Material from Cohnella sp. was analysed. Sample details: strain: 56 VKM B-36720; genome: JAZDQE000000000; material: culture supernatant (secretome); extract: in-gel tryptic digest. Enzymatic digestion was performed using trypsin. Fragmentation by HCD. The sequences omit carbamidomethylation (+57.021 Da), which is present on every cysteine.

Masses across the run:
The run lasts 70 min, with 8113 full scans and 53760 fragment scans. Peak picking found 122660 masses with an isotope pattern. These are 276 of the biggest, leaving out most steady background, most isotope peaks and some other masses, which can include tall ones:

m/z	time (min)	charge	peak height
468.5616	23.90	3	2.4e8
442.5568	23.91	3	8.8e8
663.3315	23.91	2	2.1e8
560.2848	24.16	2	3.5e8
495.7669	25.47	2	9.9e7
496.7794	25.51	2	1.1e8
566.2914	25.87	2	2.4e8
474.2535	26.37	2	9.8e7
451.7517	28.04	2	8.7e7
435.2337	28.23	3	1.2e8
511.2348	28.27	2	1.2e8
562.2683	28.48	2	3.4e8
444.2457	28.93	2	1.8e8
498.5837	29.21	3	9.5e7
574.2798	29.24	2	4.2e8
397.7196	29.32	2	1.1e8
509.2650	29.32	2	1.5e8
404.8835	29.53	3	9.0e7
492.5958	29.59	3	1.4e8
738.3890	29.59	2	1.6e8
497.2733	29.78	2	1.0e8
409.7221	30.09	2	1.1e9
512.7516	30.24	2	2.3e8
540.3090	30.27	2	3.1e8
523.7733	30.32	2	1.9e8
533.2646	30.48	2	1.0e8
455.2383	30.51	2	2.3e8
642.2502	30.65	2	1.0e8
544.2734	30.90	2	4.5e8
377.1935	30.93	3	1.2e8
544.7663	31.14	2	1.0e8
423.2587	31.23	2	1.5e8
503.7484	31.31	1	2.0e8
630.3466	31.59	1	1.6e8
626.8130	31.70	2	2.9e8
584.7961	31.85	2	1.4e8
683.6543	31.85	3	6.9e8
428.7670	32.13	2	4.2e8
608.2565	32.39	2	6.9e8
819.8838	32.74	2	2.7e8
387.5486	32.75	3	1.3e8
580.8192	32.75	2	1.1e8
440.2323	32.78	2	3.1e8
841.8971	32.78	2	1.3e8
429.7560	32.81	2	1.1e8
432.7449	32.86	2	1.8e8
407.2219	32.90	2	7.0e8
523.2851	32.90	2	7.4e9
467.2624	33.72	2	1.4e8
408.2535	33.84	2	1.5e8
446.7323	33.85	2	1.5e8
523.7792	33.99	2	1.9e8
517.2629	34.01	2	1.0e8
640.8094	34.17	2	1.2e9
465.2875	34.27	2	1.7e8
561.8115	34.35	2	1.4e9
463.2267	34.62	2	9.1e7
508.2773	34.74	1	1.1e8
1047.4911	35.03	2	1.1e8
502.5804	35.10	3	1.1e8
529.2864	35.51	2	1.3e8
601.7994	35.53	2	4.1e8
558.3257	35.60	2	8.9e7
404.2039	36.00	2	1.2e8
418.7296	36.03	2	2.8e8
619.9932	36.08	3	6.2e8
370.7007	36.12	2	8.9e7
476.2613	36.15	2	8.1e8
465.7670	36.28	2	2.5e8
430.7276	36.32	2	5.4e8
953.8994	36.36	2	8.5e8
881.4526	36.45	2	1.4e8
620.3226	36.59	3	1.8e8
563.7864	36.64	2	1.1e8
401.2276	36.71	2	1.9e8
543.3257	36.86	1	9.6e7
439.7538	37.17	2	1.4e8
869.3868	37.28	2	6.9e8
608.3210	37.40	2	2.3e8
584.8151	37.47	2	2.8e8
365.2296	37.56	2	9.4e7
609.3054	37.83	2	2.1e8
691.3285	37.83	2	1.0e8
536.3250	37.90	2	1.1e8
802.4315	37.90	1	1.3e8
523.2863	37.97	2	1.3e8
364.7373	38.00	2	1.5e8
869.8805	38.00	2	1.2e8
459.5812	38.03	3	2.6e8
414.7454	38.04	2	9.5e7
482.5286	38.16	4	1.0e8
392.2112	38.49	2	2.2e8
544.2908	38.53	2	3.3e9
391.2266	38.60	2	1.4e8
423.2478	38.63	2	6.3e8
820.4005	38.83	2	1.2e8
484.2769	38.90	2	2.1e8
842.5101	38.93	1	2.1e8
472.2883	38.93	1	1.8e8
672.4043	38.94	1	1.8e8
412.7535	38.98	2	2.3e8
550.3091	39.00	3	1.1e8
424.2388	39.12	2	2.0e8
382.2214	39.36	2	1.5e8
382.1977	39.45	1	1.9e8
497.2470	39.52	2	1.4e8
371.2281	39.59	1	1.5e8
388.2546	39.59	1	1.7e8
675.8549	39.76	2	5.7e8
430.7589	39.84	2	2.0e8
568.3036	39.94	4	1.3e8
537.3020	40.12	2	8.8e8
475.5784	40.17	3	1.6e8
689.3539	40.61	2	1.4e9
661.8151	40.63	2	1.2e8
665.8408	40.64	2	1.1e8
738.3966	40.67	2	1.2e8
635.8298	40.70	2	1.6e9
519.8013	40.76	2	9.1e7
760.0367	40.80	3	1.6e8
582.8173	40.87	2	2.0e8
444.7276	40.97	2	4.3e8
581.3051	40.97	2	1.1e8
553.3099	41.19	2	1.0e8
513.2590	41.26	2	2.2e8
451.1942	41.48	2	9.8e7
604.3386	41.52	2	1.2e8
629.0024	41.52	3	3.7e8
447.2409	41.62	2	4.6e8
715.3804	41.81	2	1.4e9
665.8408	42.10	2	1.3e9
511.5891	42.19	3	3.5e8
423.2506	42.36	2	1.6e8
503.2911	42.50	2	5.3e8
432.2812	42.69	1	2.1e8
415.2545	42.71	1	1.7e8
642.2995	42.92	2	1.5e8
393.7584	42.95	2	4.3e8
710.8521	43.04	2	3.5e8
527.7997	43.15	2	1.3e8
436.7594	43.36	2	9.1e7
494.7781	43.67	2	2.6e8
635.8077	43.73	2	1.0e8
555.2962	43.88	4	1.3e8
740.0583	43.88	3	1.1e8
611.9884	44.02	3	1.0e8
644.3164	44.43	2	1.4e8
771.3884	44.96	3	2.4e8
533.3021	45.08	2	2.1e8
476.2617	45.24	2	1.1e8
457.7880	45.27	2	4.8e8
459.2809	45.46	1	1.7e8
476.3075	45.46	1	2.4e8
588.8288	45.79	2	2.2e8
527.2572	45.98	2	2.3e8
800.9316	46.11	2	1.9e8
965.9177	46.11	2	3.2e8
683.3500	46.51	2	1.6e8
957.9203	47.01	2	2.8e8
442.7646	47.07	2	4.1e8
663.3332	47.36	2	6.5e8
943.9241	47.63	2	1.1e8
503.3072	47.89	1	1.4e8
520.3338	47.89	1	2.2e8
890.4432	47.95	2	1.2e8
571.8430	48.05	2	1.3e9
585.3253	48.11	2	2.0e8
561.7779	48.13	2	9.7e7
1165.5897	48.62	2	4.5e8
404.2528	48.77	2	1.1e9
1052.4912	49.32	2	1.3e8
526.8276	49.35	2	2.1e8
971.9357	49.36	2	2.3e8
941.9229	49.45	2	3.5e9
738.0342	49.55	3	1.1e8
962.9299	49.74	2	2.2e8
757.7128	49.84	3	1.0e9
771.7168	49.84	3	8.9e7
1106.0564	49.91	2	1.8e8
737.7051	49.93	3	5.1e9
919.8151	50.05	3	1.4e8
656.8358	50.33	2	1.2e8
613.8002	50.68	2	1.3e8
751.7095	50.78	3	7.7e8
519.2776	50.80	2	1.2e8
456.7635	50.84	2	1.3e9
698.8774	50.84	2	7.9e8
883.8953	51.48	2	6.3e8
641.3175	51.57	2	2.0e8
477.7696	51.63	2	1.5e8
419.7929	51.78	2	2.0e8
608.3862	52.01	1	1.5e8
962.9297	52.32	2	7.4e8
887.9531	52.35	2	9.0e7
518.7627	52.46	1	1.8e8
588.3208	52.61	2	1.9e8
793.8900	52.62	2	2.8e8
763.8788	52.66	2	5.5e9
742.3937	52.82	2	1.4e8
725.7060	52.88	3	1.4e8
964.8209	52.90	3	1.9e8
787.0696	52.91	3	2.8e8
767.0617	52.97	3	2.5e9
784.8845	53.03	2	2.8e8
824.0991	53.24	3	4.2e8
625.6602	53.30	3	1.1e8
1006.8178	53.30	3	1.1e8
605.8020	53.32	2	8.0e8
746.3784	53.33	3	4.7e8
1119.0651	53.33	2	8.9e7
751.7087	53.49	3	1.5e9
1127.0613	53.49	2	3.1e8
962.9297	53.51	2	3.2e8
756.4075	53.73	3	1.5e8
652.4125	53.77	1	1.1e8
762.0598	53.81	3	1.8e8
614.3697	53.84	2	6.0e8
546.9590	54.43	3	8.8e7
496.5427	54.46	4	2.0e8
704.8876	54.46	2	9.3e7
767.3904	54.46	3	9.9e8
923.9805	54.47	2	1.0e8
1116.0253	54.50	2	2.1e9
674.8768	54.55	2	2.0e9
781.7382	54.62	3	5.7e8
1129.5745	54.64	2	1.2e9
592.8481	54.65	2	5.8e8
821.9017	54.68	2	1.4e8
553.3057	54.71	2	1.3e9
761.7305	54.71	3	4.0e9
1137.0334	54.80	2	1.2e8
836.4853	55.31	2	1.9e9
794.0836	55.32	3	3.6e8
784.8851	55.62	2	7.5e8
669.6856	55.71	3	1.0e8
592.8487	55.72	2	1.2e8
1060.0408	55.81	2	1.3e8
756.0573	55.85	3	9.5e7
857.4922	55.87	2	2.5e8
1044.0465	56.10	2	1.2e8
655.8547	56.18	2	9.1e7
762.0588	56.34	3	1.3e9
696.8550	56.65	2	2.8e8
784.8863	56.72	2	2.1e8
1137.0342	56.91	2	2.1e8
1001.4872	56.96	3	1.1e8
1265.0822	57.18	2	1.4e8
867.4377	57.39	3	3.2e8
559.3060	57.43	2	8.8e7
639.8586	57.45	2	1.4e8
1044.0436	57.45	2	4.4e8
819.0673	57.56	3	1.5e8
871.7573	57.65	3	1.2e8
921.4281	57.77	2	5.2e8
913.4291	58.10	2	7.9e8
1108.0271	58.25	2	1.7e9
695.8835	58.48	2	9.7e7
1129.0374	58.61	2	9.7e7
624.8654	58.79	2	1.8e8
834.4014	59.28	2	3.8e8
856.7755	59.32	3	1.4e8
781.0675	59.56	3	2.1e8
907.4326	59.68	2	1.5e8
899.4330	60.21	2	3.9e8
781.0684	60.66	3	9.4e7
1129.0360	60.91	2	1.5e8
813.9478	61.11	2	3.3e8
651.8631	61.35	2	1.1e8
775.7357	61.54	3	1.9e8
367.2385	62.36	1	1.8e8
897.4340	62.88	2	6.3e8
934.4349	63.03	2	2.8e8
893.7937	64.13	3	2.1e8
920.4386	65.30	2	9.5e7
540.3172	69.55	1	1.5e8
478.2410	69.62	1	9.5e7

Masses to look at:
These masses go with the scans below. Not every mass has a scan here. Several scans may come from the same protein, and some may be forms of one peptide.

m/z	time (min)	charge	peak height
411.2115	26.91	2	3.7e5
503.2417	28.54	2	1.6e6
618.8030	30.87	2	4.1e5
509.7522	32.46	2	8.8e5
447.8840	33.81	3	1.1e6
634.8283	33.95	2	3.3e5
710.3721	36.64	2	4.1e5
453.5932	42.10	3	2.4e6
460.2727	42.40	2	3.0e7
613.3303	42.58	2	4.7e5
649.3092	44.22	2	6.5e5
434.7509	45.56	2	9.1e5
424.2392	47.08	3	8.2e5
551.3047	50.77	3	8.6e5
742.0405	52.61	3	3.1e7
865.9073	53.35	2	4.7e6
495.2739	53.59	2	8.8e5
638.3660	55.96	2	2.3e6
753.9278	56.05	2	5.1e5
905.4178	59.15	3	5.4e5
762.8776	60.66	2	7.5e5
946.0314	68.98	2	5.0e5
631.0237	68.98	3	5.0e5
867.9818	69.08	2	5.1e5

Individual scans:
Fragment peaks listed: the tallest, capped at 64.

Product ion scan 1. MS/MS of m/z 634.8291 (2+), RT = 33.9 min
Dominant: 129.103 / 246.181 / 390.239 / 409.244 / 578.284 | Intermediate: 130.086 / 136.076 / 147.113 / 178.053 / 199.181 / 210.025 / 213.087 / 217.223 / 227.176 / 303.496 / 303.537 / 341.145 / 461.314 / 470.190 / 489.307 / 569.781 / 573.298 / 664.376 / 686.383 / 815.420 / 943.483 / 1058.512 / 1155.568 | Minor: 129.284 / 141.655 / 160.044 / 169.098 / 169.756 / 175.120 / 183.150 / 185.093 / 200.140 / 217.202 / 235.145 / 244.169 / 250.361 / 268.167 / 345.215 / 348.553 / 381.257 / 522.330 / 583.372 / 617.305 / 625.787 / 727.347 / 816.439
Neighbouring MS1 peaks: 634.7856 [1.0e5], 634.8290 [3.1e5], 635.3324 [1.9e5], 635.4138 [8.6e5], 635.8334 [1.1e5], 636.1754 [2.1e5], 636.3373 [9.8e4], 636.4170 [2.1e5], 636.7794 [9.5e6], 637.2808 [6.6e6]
Peptide matches:
#1 LPDQEITGNGPK - 99%
Source protein: Glucan 1,6-alpha-glucosidase (DFP98_105201, A0A3D9KH29, Cohnella phaseoli)
Ion assignments: 578.284 (y11^2+); 129.103 (y1-H2O); 147.113 (y1); 573.298 (y6); 686.383 (y7); 1058.512 (y10); 470.190 (internal PDQE); 815.420 (y8); 1155.568 (y11); 341.145 (internal PDQ); 569.781 (y11-NH3^2+); 130.086 (y1-NH3); 943.483 (y9); 183.150 (a2); 244.169 (y2)

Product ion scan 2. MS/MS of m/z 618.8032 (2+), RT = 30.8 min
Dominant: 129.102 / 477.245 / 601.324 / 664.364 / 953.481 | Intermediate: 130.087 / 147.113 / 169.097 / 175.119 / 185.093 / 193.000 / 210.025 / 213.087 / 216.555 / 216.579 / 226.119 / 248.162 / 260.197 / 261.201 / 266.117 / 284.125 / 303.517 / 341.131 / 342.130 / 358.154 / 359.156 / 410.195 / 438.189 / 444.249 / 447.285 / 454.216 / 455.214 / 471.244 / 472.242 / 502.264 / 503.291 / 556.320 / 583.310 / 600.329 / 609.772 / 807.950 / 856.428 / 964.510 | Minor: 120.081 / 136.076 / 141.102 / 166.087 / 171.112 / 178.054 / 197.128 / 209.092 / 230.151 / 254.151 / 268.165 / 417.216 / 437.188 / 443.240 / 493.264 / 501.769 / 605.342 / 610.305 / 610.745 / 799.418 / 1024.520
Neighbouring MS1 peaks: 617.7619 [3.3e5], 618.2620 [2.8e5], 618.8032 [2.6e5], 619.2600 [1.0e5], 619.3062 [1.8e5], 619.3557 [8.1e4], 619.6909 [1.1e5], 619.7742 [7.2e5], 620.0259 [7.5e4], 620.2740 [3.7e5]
Peptide matches:
#1 DPAPGGGEPNGLR - 95%
Source protein: Glucan 1,6-alpha-glucosidase (DFP98_105201, A0A3D9KH29, Cohnella phaseoli)
Ion assignments: 477.245 (y10^2+); 953.481 (y10); 284.125 (b3); 213.087 (b2); 856.428 (y9); 556.320 (y5); 175.119 (y1); 185.093 (a2); 266.117 (b3-H2O); 226.119 (internal APG); 1024.520 (y11)

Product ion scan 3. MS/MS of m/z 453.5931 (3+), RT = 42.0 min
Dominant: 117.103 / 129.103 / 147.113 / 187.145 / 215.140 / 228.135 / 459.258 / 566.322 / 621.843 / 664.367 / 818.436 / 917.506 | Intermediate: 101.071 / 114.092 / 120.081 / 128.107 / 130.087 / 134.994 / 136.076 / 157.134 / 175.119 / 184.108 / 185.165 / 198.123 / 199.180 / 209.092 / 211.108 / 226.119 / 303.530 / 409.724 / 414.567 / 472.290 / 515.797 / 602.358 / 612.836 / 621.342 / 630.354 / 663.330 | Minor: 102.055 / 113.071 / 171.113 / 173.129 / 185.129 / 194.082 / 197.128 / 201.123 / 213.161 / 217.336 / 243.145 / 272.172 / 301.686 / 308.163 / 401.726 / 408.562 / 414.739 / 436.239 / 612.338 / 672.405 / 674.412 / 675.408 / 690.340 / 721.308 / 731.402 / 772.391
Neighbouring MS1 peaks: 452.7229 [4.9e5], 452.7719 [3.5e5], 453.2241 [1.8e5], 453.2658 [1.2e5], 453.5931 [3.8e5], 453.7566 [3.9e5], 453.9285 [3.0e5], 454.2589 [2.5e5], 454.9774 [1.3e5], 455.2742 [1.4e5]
Peptide matches:
#1 VQTIVN[Deamidated]ELKGEK - 95%
Source protein: Transcription termination/antitermination protein NusA (nusA, A0ABT6TH69, Cohnella hashimotonis)
Ion assignments: 129.103 (y1-H2O); 917.506 (y8); 818.436 (y7); 566.322 (y10^2+); 459.258 (y8^2+); 228.135 (b2); 147.113 (y1); 621.843 (y11-NH3^2+); 211.108 (b2-NH3); 130.087 (y1-NH3); 409.724 (y7^2+); 515.797 (y9^2+); 621.342 (y11-H2O^2+); 101.071 (imm. Q); 630.354 (y11^2+); 102.055 (imm. E)

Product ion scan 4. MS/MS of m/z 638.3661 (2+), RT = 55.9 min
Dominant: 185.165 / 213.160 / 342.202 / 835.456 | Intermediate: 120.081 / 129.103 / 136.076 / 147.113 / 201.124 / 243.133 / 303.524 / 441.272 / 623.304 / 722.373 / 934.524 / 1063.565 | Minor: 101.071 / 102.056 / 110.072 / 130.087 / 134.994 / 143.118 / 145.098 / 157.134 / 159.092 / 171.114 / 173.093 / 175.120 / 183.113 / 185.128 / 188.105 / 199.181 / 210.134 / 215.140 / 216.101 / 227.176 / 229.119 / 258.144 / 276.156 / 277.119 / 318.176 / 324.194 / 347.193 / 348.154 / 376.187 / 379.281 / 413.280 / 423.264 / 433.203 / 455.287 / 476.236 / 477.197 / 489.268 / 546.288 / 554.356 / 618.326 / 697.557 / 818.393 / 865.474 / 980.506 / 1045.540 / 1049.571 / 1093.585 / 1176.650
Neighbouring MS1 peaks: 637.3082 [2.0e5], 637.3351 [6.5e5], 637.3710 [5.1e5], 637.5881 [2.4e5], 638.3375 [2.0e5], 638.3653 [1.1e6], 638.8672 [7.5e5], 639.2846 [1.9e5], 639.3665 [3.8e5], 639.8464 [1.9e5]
Peptide matches:
#1 VLEVIVFEAEK - 99%
Source protein: Transcription termination/antitermination protein NusA (nusA, A0ABT6TH69, Cohnella hashimotonis)
Ion assignments: 185.165 (a2); 213.160 (b2); 342.202 (b3); 835.456 (y7); 1063.565 (y9); 722.373 (y6); 623.304 (y5); 934.524 (y8); 441.272 (b4); 201.124 (internal EV-CO); 243.133 (internal LE); 147.113 (y1); 129.103 (y1-H2O); 120.081 (imm. F); 476.236 (y4); 347.193 (y3); 229.119 (internal EV); 215.140 (internal LE-CO); 1176.650 (y10); 455.287 (internal LEVI); 130.087 (y1-NH3); 277.119 (internal FE); 276.156 (y2); 489.268 (internal IVFE); 376.187 (internal VFE); 324.194 (b3-H2O); 102.056 (imm. E); 348.154 (internal FEA); 554.356 (b5); 258.144 (y2-H2O); 423.264 (b4-H2O); 477.197 (internal FEAE)

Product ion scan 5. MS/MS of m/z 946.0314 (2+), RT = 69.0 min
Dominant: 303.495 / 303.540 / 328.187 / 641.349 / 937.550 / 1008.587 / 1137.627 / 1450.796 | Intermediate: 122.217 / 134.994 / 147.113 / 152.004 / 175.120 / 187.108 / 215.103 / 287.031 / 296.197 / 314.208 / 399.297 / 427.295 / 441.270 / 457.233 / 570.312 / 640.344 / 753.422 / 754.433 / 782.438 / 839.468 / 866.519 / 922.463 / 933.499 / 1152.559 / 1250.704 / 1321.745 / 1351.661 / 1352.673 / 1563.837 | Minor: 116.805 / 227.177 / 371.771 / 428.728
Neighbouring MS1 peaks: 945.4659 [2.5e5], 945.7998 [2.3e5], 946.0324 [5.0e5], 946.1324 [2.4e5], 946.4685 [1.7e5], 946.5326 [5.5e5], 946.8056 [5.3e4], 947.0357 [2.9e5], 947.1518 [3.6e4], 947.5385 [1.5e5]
Peptide matches:
#1 DVLIEAIEAALISSYKR - 99%
Source protein: Transcription termination/antitermination protein NusA (nusA, A0ABT6TH69, Cohnella hashimotonis)
Ion assignments: 328.187 (b3); 1137.627 (y10); 1450.796 (y13); 641.349 (b6); 937.550 (y8); 1008.587 (y9); 215.103 (b2); 1321.745 (y12); 570.312 (b5); 640.344 (y5); 754.433 (b7); 441.270 (b4); 1250.704 (y11); 753.422 (y6); 296.197 (internal LIS-H2O); 782.438 (y14^2+); 175.120 (y1); 866.519 (y7); 314.208 (internal LIS); 187.108 (a2); 227.177 (internal LI)

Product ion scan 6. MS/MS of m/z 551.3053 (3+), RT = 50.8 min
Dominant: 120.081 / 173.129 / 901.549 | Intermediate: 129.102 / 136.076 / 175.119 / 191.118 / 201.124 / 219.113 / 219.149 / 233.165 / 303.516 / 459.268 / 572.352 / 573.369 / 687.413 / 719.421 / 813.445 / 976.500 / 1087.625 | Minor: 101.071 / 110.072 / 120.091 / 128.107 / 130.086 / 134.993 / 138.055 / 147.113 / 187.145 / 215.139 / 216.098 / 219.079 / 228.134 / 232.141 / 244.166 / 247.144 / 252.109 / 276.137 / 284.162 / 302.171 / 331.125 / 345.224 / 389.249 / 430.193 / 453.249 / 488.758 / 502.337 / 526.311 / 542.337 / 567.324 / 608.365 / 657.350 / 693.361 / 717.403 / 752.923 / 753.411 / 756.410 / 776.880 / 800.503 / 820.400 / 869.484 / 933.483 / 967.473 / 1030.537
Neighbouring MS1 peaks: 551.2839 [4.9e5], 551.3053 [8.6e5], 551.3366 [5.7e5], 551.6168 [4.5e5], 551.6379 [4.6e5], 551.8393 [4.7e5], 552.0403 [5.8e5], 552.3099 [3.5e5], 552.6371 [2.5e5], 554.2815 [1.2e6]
Peptide matches: not identified

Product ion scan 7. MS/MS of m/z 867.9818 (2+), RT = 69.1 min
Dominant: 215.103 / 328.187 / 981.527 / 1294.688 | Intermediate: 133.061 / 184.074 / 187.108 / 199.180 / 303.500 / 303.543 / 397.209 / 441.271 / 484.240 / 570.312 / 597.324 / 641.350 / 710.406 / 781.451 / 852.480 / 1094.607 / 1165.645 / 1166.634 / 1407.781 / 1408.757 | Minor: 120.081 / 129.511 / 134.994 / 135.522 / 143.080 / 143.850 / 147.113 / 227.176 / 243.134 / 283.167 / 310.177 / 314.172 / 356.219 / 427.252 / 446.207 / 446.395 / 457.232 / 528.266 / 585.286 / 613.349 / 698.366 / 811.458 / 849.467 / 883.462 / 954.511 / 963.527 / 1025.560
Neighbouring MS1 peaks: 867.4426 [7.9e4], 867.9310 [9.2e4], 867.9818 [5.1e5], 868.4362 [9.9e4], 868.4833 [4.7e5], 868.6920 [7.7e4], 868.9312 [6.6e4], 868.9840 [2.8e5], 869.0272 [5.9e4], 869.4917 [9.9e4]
Relative to scan 5, the neutral mass is about 156.10 Da lighter. The peaks in common include that scan's b2, b3, b4, b5 and b6. Shifted by that mass: scan 5's y5 to 484.240 (y4 here), y6 to 597.324 (y5 here), y7 to 710.406 (y6 here), y8 to 781.451 (y7 here), y9 to 852.480 (y8 here).
Peptide matches:
#1 DVLIEAIEAALISSYK - 99%
Source protein: Transcription termination/antitermination protein NusA (nusA, A0ABT6TH69, Cohnella hashimotonis)
Ion assignments: 328.187 (b3); 215.103 (b2); 1294.688 (y12); 981.527 (y9); 1165.645 (y11); 484.240 (y4); 641.350 (b6); 1094.607 (y10); 852.480 (y8); 1407.781 (y13); 781.451 (y7); 597.324 (y5); 710.406 (y6); 187.108 (a2); 397.209 (y3); 441.271 (b4); 570.312 (b5); 199.180 (internal LI-CO); 310.177 (y2); 954.511 (b9); 227.176 (internal LI); 356.219 (internal LIE); 314.172 (internal IEA); 1025.560 (b10); 427.252 (internal LIEA); 243.134 (internal IE); 147.113 (y1); 963.527 (y9-H2O); 143.080 (internal AA)

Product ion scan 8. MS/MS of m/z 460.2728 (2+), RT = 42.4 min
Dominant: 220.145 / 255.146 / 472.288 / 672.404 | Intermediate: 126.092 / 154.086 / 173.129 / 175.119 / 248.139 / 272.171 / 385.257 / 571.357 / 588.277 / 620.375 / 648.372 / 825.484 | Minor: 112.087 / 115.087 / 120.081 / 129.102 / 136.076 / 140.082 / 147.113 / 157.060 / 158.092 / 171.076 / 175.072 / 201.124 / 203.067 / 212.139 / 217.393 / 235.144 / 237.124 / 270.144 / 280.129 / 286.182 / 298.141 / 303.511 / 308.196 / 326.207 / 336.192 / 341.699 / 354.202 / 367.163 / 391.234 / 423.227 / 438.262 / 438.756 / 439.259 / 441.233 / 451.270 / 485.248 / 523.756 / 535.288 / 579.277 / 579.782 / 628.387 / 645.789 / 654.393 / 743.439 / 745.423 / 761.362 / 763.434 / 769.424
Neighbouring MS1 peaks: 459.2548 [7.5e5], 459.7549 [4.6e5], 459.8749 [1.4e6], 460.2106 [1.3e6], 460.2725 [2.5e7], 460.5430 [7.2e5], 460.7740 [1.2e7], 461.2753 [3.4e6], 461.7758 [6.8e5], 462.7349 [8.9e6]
Peptide matches:
#1 KYGVSLPR - 99%
Source protein: C40 family peptidase (KB449_12120, A0ABT6TIN6, Cohnella hashimotonis)
Ion assignments: 472.288 (y4); 255.146 (y2-NH3); 648.372 (b6); 571.357 (y5); 272.171 (y2); 175.119 (y1); 173.129 (internal SL-CO); 620.375 (a6); 385.257 (y3); 112.087 (imm. R-NH3); 201.124 (internal SL); 136.076 (imm. Y); 451.270 (precursor-H2O^2+); 535.288 (b5); 158.092 (y1-NH3); 286.182 (y5^2+); 745.423 (b7)

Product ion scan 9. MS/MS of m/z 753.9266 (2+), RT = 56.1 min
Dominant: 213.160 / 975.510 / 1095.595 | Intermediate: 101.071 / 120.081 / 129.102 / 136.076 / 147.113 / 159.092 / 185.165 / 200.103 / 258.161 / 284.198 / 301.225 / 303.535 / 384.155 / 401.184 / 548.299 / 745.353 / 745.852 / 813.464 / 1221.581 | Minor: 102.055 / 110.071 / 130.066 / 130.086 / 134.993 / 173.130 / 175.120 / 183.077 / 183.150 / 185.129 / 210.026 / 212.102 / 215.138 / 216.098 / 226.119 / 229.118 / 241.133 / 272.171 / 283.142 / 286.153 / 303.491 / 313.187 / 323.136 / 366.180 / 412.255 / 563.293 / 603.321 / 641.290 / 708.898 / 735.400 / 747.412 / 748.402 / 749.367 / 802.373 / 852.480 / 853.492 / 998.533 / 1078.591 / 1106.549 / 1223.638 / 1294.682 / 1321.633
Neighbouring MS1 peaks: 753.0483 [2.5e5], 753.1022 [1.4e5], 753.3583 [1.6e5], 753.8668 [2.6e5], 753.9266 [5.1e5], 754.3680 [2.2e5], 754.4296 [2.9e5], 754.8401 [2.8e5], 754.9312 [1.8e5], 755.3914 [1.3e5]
Peptide matches: no peptide assigned

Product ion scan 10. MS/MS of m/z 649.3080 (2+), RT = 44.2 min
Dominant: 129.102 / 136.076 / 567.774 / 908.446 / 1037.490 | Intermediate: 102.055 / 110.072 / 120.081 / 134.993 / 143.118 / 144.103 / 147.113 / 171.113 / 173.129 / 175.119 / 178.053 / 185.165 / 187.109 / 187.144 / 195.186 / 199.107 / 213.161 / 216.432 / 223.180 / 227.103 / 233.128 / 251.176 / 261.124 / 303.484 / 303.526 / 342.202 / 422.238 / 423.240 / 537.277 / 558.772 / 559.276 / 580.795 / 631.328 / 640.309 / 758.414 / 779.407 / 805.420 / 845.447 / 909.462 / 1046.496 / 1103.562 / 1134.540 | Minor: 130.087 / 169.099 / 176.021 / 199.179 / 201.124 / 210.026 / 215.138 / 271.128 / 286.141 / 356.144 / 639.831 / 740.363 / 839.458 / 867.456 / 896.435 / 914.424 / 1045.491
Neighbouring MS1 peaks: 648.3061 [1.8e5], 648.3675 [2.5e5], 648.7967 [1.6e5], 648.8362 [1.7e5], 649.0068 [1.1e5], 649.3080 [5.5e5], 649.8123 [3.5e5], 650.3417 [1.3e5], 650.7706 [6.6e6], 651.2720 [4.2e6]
Peptide matches:
#1 YPEEELNTFR - 99%
Source protein: ABC transporter substrate-binding protein (KB449_22175, A0ABT6TLR7, Cohnella hashimotonis)
Ion assignments: 567.774 (y9^2+); 136.076 (imm. Y); 1037.490 (y8); 908.446 (y7); 233.128 (a2); 779.407 (y6); 175.119 (y1); 1134.540 (y9); 120.081 (imm. F); 423.240 (y3); 559.276 (y9-H2O^2+ isotope); 261.124 (b2); 558.772 (y9-H2O^2+); 102.055 (imm. E); 537.277 (y4); 356.144 (internal PEE)

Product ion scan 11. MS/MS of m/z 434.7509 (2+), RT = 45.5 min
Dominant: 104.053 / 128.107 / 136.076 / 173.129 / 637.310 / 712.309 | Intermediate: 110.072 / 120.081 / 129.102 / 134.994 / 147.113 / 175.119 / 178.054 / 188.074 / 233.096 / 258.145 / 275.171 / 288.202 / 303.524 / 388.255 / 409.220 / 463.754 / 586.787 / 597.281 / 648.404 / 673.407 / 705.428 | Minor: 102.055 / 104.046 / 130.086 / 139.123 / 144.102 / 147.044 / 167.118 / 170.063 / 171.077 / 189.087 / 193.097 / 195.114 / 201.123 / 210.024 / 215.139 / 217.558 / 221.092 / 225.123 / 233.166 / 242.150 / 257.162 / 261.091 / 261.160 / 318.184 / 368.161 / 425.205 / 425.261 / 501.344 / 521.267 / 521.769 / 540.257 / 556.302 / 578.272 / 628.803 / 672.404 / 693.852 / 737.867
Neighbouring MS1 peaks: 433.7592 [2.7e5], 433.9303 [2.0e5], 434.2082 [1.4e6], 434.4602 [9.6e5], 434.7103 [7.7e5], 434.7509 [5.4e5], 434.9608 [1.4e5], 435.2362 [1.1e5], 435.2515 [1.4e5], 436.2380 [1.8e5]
Peptide matches:
#1 YGFIIQK - 99%
Source protein: ABC transporter substrate-binding protein (KB449_22175, A0ABT6TLR7, Cohnella hashimotonis)
Ion assignments: 136.076 (imm. Y); 120.081 (imm. F); 705.428 (y6); 129.102 (y1-H2O); 388.255 (y3); 147.113 (y1); 275.171 (y2); 648.404 (y5); 258.145 (y2-NH3); 221.092 (b2); 130.086 (y1-NH3); 318.184 (internal GFI); 193.097 (a2); 501.344 (y4); 257.162 (y2-H2O); 368.161 (b3)

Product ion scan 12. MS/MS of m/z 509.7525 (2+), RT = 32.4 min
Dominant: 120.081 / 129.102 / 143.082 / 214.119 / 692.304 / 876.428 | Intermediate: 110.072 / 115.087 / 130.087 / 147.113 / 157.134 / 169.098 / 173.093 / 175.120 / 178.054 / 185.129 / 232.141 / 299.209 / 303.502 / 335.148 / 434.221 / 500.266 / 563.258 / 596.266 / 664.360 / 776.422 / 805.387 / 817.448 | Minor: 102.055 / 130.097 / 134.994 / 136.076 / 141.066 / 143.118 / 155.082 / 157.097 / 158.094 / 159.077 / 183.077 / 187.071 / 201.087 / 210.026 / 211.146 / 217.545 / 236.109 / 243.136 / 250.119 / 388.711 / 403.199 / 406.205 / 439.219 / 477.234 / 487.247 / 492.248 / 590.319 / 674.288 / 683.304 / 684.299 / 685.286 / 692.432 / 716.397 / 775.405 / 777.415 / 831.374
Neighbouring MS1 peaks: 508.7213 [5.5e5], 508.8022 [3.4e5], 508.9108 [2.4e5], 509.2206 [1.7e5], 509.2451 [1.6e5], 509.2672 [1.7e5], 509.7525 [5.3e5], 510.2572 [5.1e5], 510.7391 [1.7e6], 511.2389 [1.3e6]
Peptide matches:
#1 AAAIQ[Deamidated]EVCR - 99%
Source protein: Cof-type HAD-IIB family hydrolase (KB449_04745, A0ABT6TC58, Cohnella hashimotonis)
Ion assignments: 692.304 (y5); 214.119 (b3); 143.082 (b2); 876.428 (y7); 805.387 (y6); 157.134 (internal AI-CO); 115.087 (a2); 563.258 (y4); 175.120 (y1); 185.129 (internal AI); 335.148 (y2); 434.221 (y3); 158.094 (y1-NH3); 243.136 (internal IQ[Deamidated]); 102.055 (imm. E); 674.288 (y5-H2O); 403.199 (y6^2+); 439.219 (b5-NH3)

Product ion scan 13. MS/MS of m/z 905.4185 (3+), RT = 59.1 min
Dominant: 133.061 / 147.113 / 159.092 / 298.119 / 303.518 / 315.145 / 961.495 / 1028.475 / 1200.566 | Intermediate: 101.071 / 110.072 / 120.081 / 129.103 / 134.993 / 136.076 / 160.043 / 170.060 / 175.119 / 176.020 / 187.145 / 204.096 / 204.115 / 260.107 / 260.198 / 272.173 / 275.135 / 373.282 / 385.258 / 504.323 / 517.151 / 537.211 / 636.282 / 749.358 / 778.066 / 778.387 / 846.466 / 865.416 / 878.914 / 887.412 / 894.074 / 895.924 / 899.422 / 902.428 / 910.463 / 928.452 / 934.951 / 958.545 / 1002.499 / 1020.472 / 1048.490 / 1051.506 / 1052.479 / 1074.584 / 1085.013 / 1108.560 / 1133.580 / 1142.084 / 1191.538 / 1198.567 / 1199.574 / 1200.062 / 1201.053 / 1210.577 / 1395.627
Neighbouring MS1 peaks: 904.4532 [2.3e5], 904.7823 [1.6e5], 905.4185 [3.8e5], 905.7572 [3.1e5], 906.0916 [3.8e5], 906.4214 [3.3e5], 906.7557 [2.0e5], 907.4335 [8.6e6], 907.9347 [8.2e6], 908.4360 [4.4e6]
Peptide matches:
#1 WQTELGDQGWNSLFWNNHDLPR as its M+1 isotope - 80%
#2 WQTELGDQGWN[Deamidated]SLFWNNHDLPR - 10%
Either deamidation, or the instrument picked a heavier isotope.
Source protein: Glucan 1,6-alpha-glucosidase (DFP98_105201, A0A3D9KH29, Cohnella phaseoli)
Ion assignments, assuming the first: 159.092 (imm. W); 1200.566 (y20^2+ isotope); 1028.475 (y17^2+); 298.119 (b2-NH3); 315.145 (b2); 1051.506 (y8); 272.173 (y2); 865.416 (y7); 1200.062 (y20^2+); 1085.013 (y18^2+); 120.081 (imm. F); 385.258 (y3); 175.119 (y1); 101.071 (imm. Q); 1191.538 (y20-NH3^2+); 1199.574 (y9 isotope); 110.072 (imm. H); 1198.567 (y9); 899.422 (precursor-NH3^3+)

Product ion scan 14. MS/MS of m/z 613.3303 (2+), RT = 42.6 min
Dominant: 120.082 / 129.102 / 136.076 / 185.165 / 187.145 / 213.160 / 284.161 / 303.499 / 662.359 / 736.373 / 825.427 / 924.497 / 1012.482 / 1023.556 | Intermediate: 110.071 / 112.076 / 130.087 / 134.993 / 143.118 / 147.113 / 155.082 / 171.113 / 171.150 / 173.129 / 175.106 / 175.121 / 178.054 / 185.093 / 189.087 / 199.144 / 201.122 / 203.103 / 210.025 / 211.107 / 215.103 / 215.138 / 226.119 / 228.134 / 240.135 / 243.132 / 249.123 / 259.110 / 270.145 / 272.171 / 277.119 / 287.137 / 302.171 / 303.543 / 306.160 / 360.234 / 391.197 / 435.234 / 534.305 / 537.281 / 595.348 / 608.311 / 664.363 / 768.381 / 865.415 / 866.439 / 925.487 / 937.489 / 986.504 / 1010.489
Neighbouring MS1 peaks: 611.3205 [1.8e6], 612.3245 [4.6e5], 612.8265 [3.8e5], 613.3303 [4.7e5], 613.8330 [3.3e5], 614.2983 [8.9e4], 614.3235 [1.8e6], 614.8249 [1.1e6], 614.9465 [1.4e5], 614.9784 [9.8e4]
Peptide matches:
#1 TTVVYQVYPR - 90%
Source protein: Glucan 1,6-alpha-glucosidase (DFP98_105201, A0A3D9KH29, Cohnella phaseoli)
Ion assignments: 825.427 (y6); 924.497 (y7); 284.161 (b3-H2O); 136.076 (imm. Y); 1023.556 (y8); 662.359 (y5); 203.103 (b2); 185.093 (b2-H2O); 175.121 (y1); 302.171 (b3); 435.234 (y3); 272.171 (y2); 175.106 (a2); 391.197 (internal VYQ); 534.305 (y4)

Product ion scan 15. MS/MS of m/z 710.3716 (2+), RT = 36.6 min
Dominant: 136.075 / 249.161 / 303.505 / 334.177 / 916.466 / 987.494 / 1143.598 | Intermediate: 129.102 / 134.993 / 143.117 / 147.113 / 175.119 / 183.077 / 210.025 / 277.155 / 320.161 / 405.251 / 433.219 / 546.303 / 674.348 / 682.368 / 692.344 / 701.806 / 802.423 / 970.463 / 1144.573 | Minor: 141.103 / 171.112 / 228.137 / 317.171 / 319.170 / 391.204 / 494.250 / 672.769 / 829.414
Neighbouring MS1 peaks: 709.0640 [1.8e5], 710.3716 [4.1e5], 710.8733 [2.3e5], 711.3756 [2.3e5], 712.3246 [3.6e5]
Peptide matches:
#1 IYGVANQQINGSR - 99%
Source protein: ABC transporter substrate-binding protein (KB449_22175, A0ABT6TLR7, Cohnella hashimotonis)
Ion assignments: 987.494 (y9); 249.161 (a2); 334.177 (b3); 136.075 (imm. Y); 916.466 (y8); 1143.598 (y11); 674.348 (y6); 277.155 (b2); 802.423 (y7); 433.219 (y4); 546.303 (y5); 320.161 (internal YGV); 175.119 (y1); 143.117 (internal VA-CO); 970.463 (y9-NH3); 319.170 (y3); 171.112 (internal VA); 228.137 (internal IN); 494.250 (y9^2+)

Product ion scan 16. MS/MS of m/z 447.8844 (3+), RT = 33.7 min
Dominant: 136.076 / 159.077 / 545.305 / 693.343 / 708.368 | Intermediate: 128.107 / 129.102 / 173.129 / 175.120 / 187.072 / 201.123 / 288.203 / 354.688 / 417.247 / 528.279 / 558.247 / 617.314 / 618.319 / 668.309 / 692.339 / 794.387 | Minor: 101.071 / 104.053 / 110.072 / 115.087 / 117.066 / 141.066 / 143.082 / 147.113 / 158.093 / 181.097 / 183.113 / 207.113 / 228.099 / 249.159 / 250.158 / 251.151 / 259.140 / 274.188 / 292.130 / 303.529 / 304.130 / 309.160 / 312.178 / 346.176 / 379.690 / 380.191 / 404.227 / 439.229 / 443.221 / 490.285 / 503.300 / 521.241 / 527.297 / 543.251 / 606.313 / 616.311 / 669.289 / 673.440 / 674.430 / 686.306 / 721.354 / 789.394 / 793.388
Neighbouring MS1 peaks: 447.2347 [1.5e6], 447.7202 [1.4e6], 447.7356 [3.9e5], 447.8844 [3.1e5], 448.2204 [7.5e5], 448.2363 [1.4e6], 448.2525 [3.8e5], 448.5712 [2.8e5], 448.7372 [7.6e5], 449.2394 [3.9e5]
Peptide matches:
#1 LHEYLQDMHR - 99%
Source protein: Glucan 1,6-alpha-glucosidase (DFP98_105201, A0A3D9KH29, Cohnella phaseoli)
Ion assignments: 136.076 (imm. Y); 175.120 (y1); 558.247 (y4); 380.191 (b3); 101.071 (imm. Q); 110.072 (imm. H); 312.178 (y2); 158.093 (y1-NH3); 251.151 (b2); 443.221 (y3); 686.306 (y5); 104.053 (imm. M)

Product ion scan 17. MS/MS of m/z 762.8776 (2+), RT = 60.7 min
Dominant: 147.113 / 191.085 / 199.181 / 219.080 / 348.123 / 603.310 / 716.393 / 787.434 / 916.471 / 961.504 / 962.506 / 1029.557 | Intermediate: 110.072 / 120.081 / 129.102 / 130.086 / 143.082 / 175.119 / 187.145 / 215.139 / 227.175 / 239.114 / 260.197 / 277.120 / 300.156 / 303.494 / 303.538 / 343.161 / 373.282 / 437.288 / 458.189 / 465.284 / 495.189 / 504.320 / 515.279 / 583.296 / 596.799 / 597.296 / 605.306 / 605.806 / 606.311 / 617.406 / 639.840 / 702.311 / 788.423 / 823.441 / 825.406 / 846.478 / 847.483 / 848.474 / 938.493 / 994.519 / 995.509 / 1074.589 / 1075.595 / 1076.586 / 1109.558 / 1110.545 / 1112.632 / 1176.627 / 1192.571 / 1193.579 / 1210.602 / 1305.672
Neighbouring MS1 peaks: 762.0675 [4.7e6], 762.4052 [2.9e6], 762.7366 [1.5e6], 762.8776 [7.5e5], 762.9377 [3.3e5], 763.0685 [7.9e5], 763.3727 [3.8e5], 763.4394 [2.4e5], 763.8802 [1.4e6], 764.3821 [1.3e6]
Peptide matches:
#1 SMEFIEALGEIER as its M+1 isotope - 99%
Source protein: Transcription termination/antitermination protein NusA (nusA, A0ABT6TH69, Cohnella hashimotonis)
Ion assignments: 916.471 (y8); 603.310 (y5); 348.123 (b3); 191.085 (a2); 219.080 (b2); 787.434 (y7); 1029.557 (y9); 716.393 (y6); 1176.627 (y10); 300.156 (internal LGE); 495.189 (b4); 515.279 (y9^2+); 120.081 (imm. F); 1305.672 (y11); 175.119 (y1)

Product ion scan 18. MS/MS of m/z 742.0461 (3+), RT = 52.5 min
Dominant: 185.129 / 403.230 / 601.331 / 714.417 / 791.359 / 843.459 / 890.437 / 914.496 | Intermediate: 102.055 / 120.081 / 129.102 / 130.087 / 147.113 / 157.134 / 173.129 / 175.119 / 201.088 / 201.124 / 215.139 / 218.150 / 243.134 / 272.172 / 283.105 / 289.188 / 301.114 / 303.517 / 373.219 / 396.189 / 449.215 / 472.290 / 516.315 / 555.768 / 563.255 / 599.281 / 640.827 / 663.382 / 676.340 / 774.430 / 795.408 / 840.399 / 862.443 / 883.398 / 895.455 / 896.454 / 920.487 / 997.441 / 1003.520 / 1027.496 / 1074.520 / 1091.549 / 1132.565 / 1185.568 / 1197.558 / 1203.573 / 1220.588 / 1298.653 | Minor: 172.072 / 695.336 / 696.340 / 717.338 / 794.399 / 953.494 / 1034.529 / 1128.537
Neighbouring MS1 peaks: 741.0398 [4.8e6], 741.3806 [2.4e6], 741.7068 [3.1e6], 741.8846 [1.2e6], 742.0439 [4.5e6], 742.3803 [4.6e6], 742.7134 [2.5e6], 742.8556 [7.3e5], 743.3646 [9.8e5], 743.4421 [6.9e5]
Peptide matches:
#1 SINPHYQIEDIAEIEVTPR - 99%
Source protein: Transcription termination/antitermination protein NusA (nusA, A0ABT6TH69, Cohnella hashimotonis)
Ion assignments: 601.331 (y5); 914.496 (y8); 714.417 (y6); 843.459 (y7); 1197.558 (b10); 173.129 (a2); 102.055 (imm. E); 472.290 (y4); 201.124 (b2); 373.219 (y3); 272.172 (y2); 599.281 (b10^2+); 175.119 (y1); 840.399 (b7); 953.494 (b8)

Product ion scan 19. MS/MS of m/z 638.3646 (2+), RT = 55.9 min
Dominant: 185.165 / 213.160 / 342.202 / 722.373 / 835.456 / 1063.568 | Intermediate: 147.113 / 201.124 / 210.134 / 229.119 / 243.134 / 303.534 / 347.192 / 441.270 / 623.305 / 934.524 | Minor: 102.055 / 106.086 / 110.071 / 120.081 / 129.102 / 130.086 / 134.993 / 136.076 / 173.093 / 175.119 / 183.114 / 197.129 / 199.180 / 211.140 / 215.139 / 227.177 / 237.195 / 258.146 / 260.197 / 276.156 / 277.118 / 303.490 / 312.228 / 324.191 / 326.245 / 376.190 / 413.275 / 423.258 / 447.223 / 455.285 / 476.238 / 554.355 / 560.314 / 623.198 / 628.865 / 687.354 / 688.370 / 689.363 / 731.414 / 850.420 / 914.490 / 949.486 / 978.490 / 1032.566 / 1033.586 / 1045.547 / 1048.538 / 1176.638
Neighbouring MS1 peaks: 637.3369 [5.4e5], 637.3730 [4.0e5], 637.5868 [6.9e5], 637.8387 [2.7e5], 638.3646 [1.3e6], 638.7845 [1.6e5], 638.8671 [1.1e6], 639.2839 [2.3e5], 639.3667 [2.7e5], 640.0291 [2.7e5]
The same precursor as scan 4 and at about the same time. Shared peaks include that scan's y2, y3, y4, y5, y6, y7, y8 and y9.
Peptide matches:
#1 VLEVIVFEAEK - 99%
Source protein: Transcription termination/antitermination protein NusA (nusA, A0ABT6TH69, Cohnella hashimotonis)
Ion assignments: 185.165 (a2); 213.160 (b2); 342.202 (b3); 835.456 (y7); 1063.568 (y9); 722.373 (y6); 623.305 (y5); 934.524 (y8); 441.270 (b4); 347.192 (y3); 243.134 (internal LE); 147.113 (y1); 229.119 (internal EV); 201.124 (internal EV-CO); 476.238 (y4); 120.081 (imm. F); 129.102 (y1-H2O); 413.275 (a4); 102.055 (imm. E); 1045.547 (y9-H2O); 130.086 (y1-NH3); 215.139 (internal LE-CO); 324.191 (b3-H2O); 455.285 (internal LEVI); 312.228 (internal VIV); 276.156 (y2); 423.258 (b4-H2O); 554.355 (b5); 277.118 (internal FE); 258.146 (y2-H2O); 447.223 (internal VFEA)

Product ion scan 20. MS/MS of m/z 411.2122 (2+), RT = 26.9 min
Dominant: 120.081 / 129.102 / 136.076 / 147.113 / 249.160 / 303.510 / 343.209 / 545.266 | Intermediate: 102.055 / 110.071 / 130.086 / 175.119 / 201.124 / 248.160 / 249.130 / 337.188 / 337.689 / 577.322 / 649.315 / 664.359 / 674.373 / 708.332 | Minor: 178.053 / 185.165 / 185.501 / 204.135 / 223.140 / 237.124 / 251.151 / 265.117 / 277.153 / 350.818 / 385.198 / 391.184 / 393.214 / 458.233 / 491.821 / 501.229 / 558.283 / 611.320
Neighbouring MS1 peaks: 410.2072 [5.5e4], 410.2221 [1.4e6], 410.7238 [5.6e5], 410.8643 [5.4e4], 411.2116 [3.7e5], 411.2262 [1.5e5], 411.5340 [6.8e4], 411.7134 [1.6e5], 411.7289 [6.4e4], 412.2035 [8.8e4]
Peptide matches:
#1 LYSDPAR - 85%
Source protein: Glucan 1,6-alpha-glucosidase (DFP98_105201, A0A3D9KH29, Cohnella phaseoli)
Ion assignments: 136.076 (imm. Y); 343.209 (y3); 545.266 (y5); 249.160 (a2); 175.119 (y1); 708.332 (y6); 458.233 (y4); 277.153 (b2)

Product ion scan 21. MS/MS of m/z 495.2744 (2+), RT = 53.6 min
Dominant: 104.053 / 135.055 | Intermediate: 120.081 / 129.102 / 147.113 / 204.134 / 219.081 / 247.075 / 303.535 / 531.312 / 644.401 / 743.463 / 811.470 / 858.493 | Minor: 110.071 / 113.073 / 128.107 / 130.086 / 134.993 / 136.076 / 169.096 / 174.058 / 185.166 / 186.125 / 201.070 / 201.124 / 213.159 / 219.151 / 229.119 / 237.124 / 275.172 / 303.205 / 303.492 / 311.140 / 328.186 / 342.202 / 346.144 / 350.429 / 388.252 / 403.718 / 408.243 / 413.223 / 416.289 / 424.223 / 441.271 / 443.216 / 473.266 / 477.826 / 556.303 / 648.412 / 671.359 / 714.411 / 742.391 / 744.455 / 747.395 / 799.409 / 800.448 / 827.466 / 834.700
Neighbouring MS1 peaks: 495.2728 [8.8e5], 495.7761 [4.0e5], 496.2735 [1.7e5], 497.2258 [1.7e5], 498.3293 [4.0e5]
Peptide matches:
#1 MDVIDLVGK - 90%
Source protein: Glucan 1,6-alpha-glucosidase (DFP98_105201, A0A3D9KH29, Cohnella phaseoli)
Ion assignments: 104.053 (imm. M); 247.075 (b2); 204.134 (y2); 858.493 (y8); 129.102 (y1-H2O); 743.463 (y7); 644.401 (y6); 531.312 (y5); 219.081 (a2); 147.113 (y1); 303.205 (y3); 130.086 (y1-NH3); 443.216 (internal DVID); 186.125 (y2-H2O); 346.144 (b3); 416.289 (y4); 342.202 (internal IDL); 441.271 (internal VIDL); 328.186 (internal DVI)

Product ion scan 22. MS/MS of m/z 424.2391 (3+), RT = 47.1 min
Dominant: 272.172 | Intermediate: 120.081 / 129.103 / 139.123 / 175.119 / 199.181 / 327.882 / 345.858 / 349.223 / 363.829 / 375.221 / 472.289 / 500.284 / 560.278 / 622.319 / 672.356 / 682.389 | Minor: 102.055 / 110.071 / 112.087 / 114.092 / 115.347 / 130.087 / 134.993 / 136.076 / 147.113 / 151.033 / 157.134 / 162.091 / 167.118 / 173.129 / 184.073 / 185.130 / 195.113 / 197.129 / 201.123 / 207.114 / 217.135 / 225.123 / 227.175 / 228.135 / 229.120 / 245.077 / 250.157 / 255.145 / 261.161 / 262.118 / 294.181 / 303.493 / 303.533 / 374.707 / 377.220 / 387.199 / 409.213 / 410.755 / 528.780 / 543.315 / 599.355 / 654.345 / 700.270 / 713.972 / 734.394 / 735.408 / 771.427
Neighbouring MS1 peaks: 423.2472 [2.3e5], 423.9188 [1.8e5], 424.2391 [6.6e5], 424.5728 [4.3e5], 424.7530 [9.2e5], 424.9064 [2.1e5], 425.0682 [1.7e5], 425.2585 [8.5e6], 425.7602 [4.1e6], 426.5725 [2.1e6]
Peptide matches:
#1 KTVVDEVLDPR - 99%
Source protein: Transcription termination/antitermination protein NusA (nusA, A0ABT6TH69, Cohnella hashimotonis)
Ion assignments: 272.172 (y2); 672.356 (b6); 175.119 (y1); 500.284 (y4); 102.055 (imm. E); 543.315 (b5); 387.199 (y3); 255.145 (y2-NH3); 654.345 (b6-H2O); 771.427 (b7); 599.355 (y5); 112.087 (imm. R-NH3)

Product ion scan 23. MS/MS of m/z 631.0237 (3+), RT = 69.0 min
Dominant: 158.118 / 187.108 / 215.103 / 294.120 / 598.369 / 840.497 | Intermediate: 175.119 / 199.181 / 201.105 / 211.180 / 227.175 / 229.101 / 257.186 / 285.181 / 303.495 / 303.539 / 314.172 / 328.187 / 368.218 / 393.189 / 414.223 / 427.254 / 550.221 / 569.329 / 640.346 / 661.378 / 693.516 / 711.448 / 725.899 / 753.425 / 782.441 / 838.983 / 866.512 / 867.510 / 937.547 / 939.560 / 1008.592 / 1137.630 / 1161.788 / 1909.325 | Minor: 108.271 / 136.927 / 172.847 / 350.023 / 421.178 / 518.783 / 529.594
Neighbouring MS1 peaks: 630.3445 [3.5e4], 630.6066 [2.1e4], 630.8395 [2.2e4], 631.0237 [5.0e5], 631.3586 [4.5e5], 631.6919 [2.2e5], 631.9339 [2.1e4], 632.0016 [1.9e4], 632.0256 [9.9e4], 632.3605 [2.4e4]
The same neutral mass as scan 5, at another charge and at about the same time. Recurring here: that scan's y1, y5, y6, y7, y8, y9, y10 and y14^2+.
Peptide matches:
#1 DVLIEAIEAALISSYKR - 99%
Source protein: Transcription termination/antitermination protein NusA (nusA, A0ABT6TH69, Cohnella hashimotonis)
Ion assignments: 187.108 (a2); 215.103 (b2); 328.187 (b3); 725.899 (y13^2+); 1137.630 (y10); 937.547 (y8); 838.983 (y15^2+); 314.172 (internal IEA); 640.346 (y5); 782.441 (y14^2+); 1008.592 (y9); 753.425 (y6); 661.378 (y12^2+); 175.119 (y1); 866.512 (y7); 427.254 (internal LIEA)

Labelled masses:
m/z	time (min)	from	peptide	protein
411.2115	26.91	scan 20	LYSDPAR	Glucan 1,6-alpha-glucosidase (A0A3D9KH29)
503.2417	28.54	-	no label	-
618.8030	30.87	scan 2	DPAPGGGEPNGLR	Glucan 1,6-alpha-glucosidase (A0A3D9KH29)
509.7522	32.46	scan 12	AAAIQ[Deamidated]EVCR	Cof-type HAD-IIB family hydrolase (A0ABT6TC58)
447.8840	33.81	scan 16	LHEYLQDMHR	Glucan 1,6-alpha-glucosidase (A0A3D9KH29)
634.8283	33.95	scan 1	LPDQEITGNGPK	Glucan 1,6-alpha-glucosidase (A0A3D9KH29)
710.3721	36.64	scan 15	IYGVANQQINGSR	ABC transporter substrate-binding protein (A0ABT6TLR7)
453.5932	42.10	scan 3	VQTIVN[Deamidated]ELKGEK	nusA
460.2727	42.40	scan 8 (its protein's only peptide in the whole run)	KYGVSLPR	C40 family peptidase (A0ABT6TIN6) (rests on one peptide)
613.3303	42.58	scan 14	TTVVYQVYPR	Glucan 1,6-alpha-glucosidase (A0A3D9KH29)
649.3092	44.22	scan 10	YPEEELNTFR	ABC transporter substrate-binding protein (A0ABT6TLR7)
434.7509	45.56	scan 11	YGFIIQK	ABC transporter substrate-binding protein (A0ABT6TLR7)
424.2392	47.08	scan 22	KTVVDEVLDPR	nusA
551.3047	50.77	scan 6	no label	-
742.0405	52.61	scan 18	SINPHYQIEDIAEIEVTPR	nusA
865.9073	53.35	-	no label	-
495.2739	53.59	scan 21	MDVIDLVGK	Glucan 1,6-alpha-glucosidase (A0A3D9KH29)
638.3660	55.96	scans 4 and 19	VLEVIVFEAEK	nusA
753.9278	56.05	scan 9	no label	-
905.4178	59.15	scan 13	WQTELGDQGWNSLFWNNHDLPR as its M+1 isotope (uncertain)	Glucan 1,6-alpha-glucosidase (A0A3D9KH29)
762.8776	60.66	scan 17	SMEFIEALGEIER as its M+1 isotope	nusA
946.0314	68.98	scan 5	DVLIEAIEAALISSYKR	nusA
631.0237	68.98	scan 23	DVLIEAIEAALISSYKR	nusA
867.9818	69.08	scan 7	DVLIEAIEAALISSYK	nusA

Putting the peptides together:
- Scans 1, 2, 13, 14, 16, 20 and 21: 7 peptides of Glucan 1,6-alpha-glucosidase (DFP98_105201, A0A3D9KH29, Cohnella phaseoli). These scans cover residues 8-17, 130-142, 199-229, 253-259 and 299-320 of its 543 residues.
- Scans 3, 4, 5, 7, 17, 18, 19, 22 and 23: 7 peptides of Transcription termination/antitermination protein NusA (nusA, A0ABT6TH69, Cohnella hashimotonis). These scans cover residues 2-14, 21-37, 62-72, 82-100, 258-269 and 292-302 of its 365 residues.
- Scans 10, 11 and 15: 3 peptides of ABC transporter substrate-binding protein (KB449_22175, A0ABT6TLR7, Cohnella hashimotonis). These scans cover residues 172-191 and 264-273 of its 513 residues.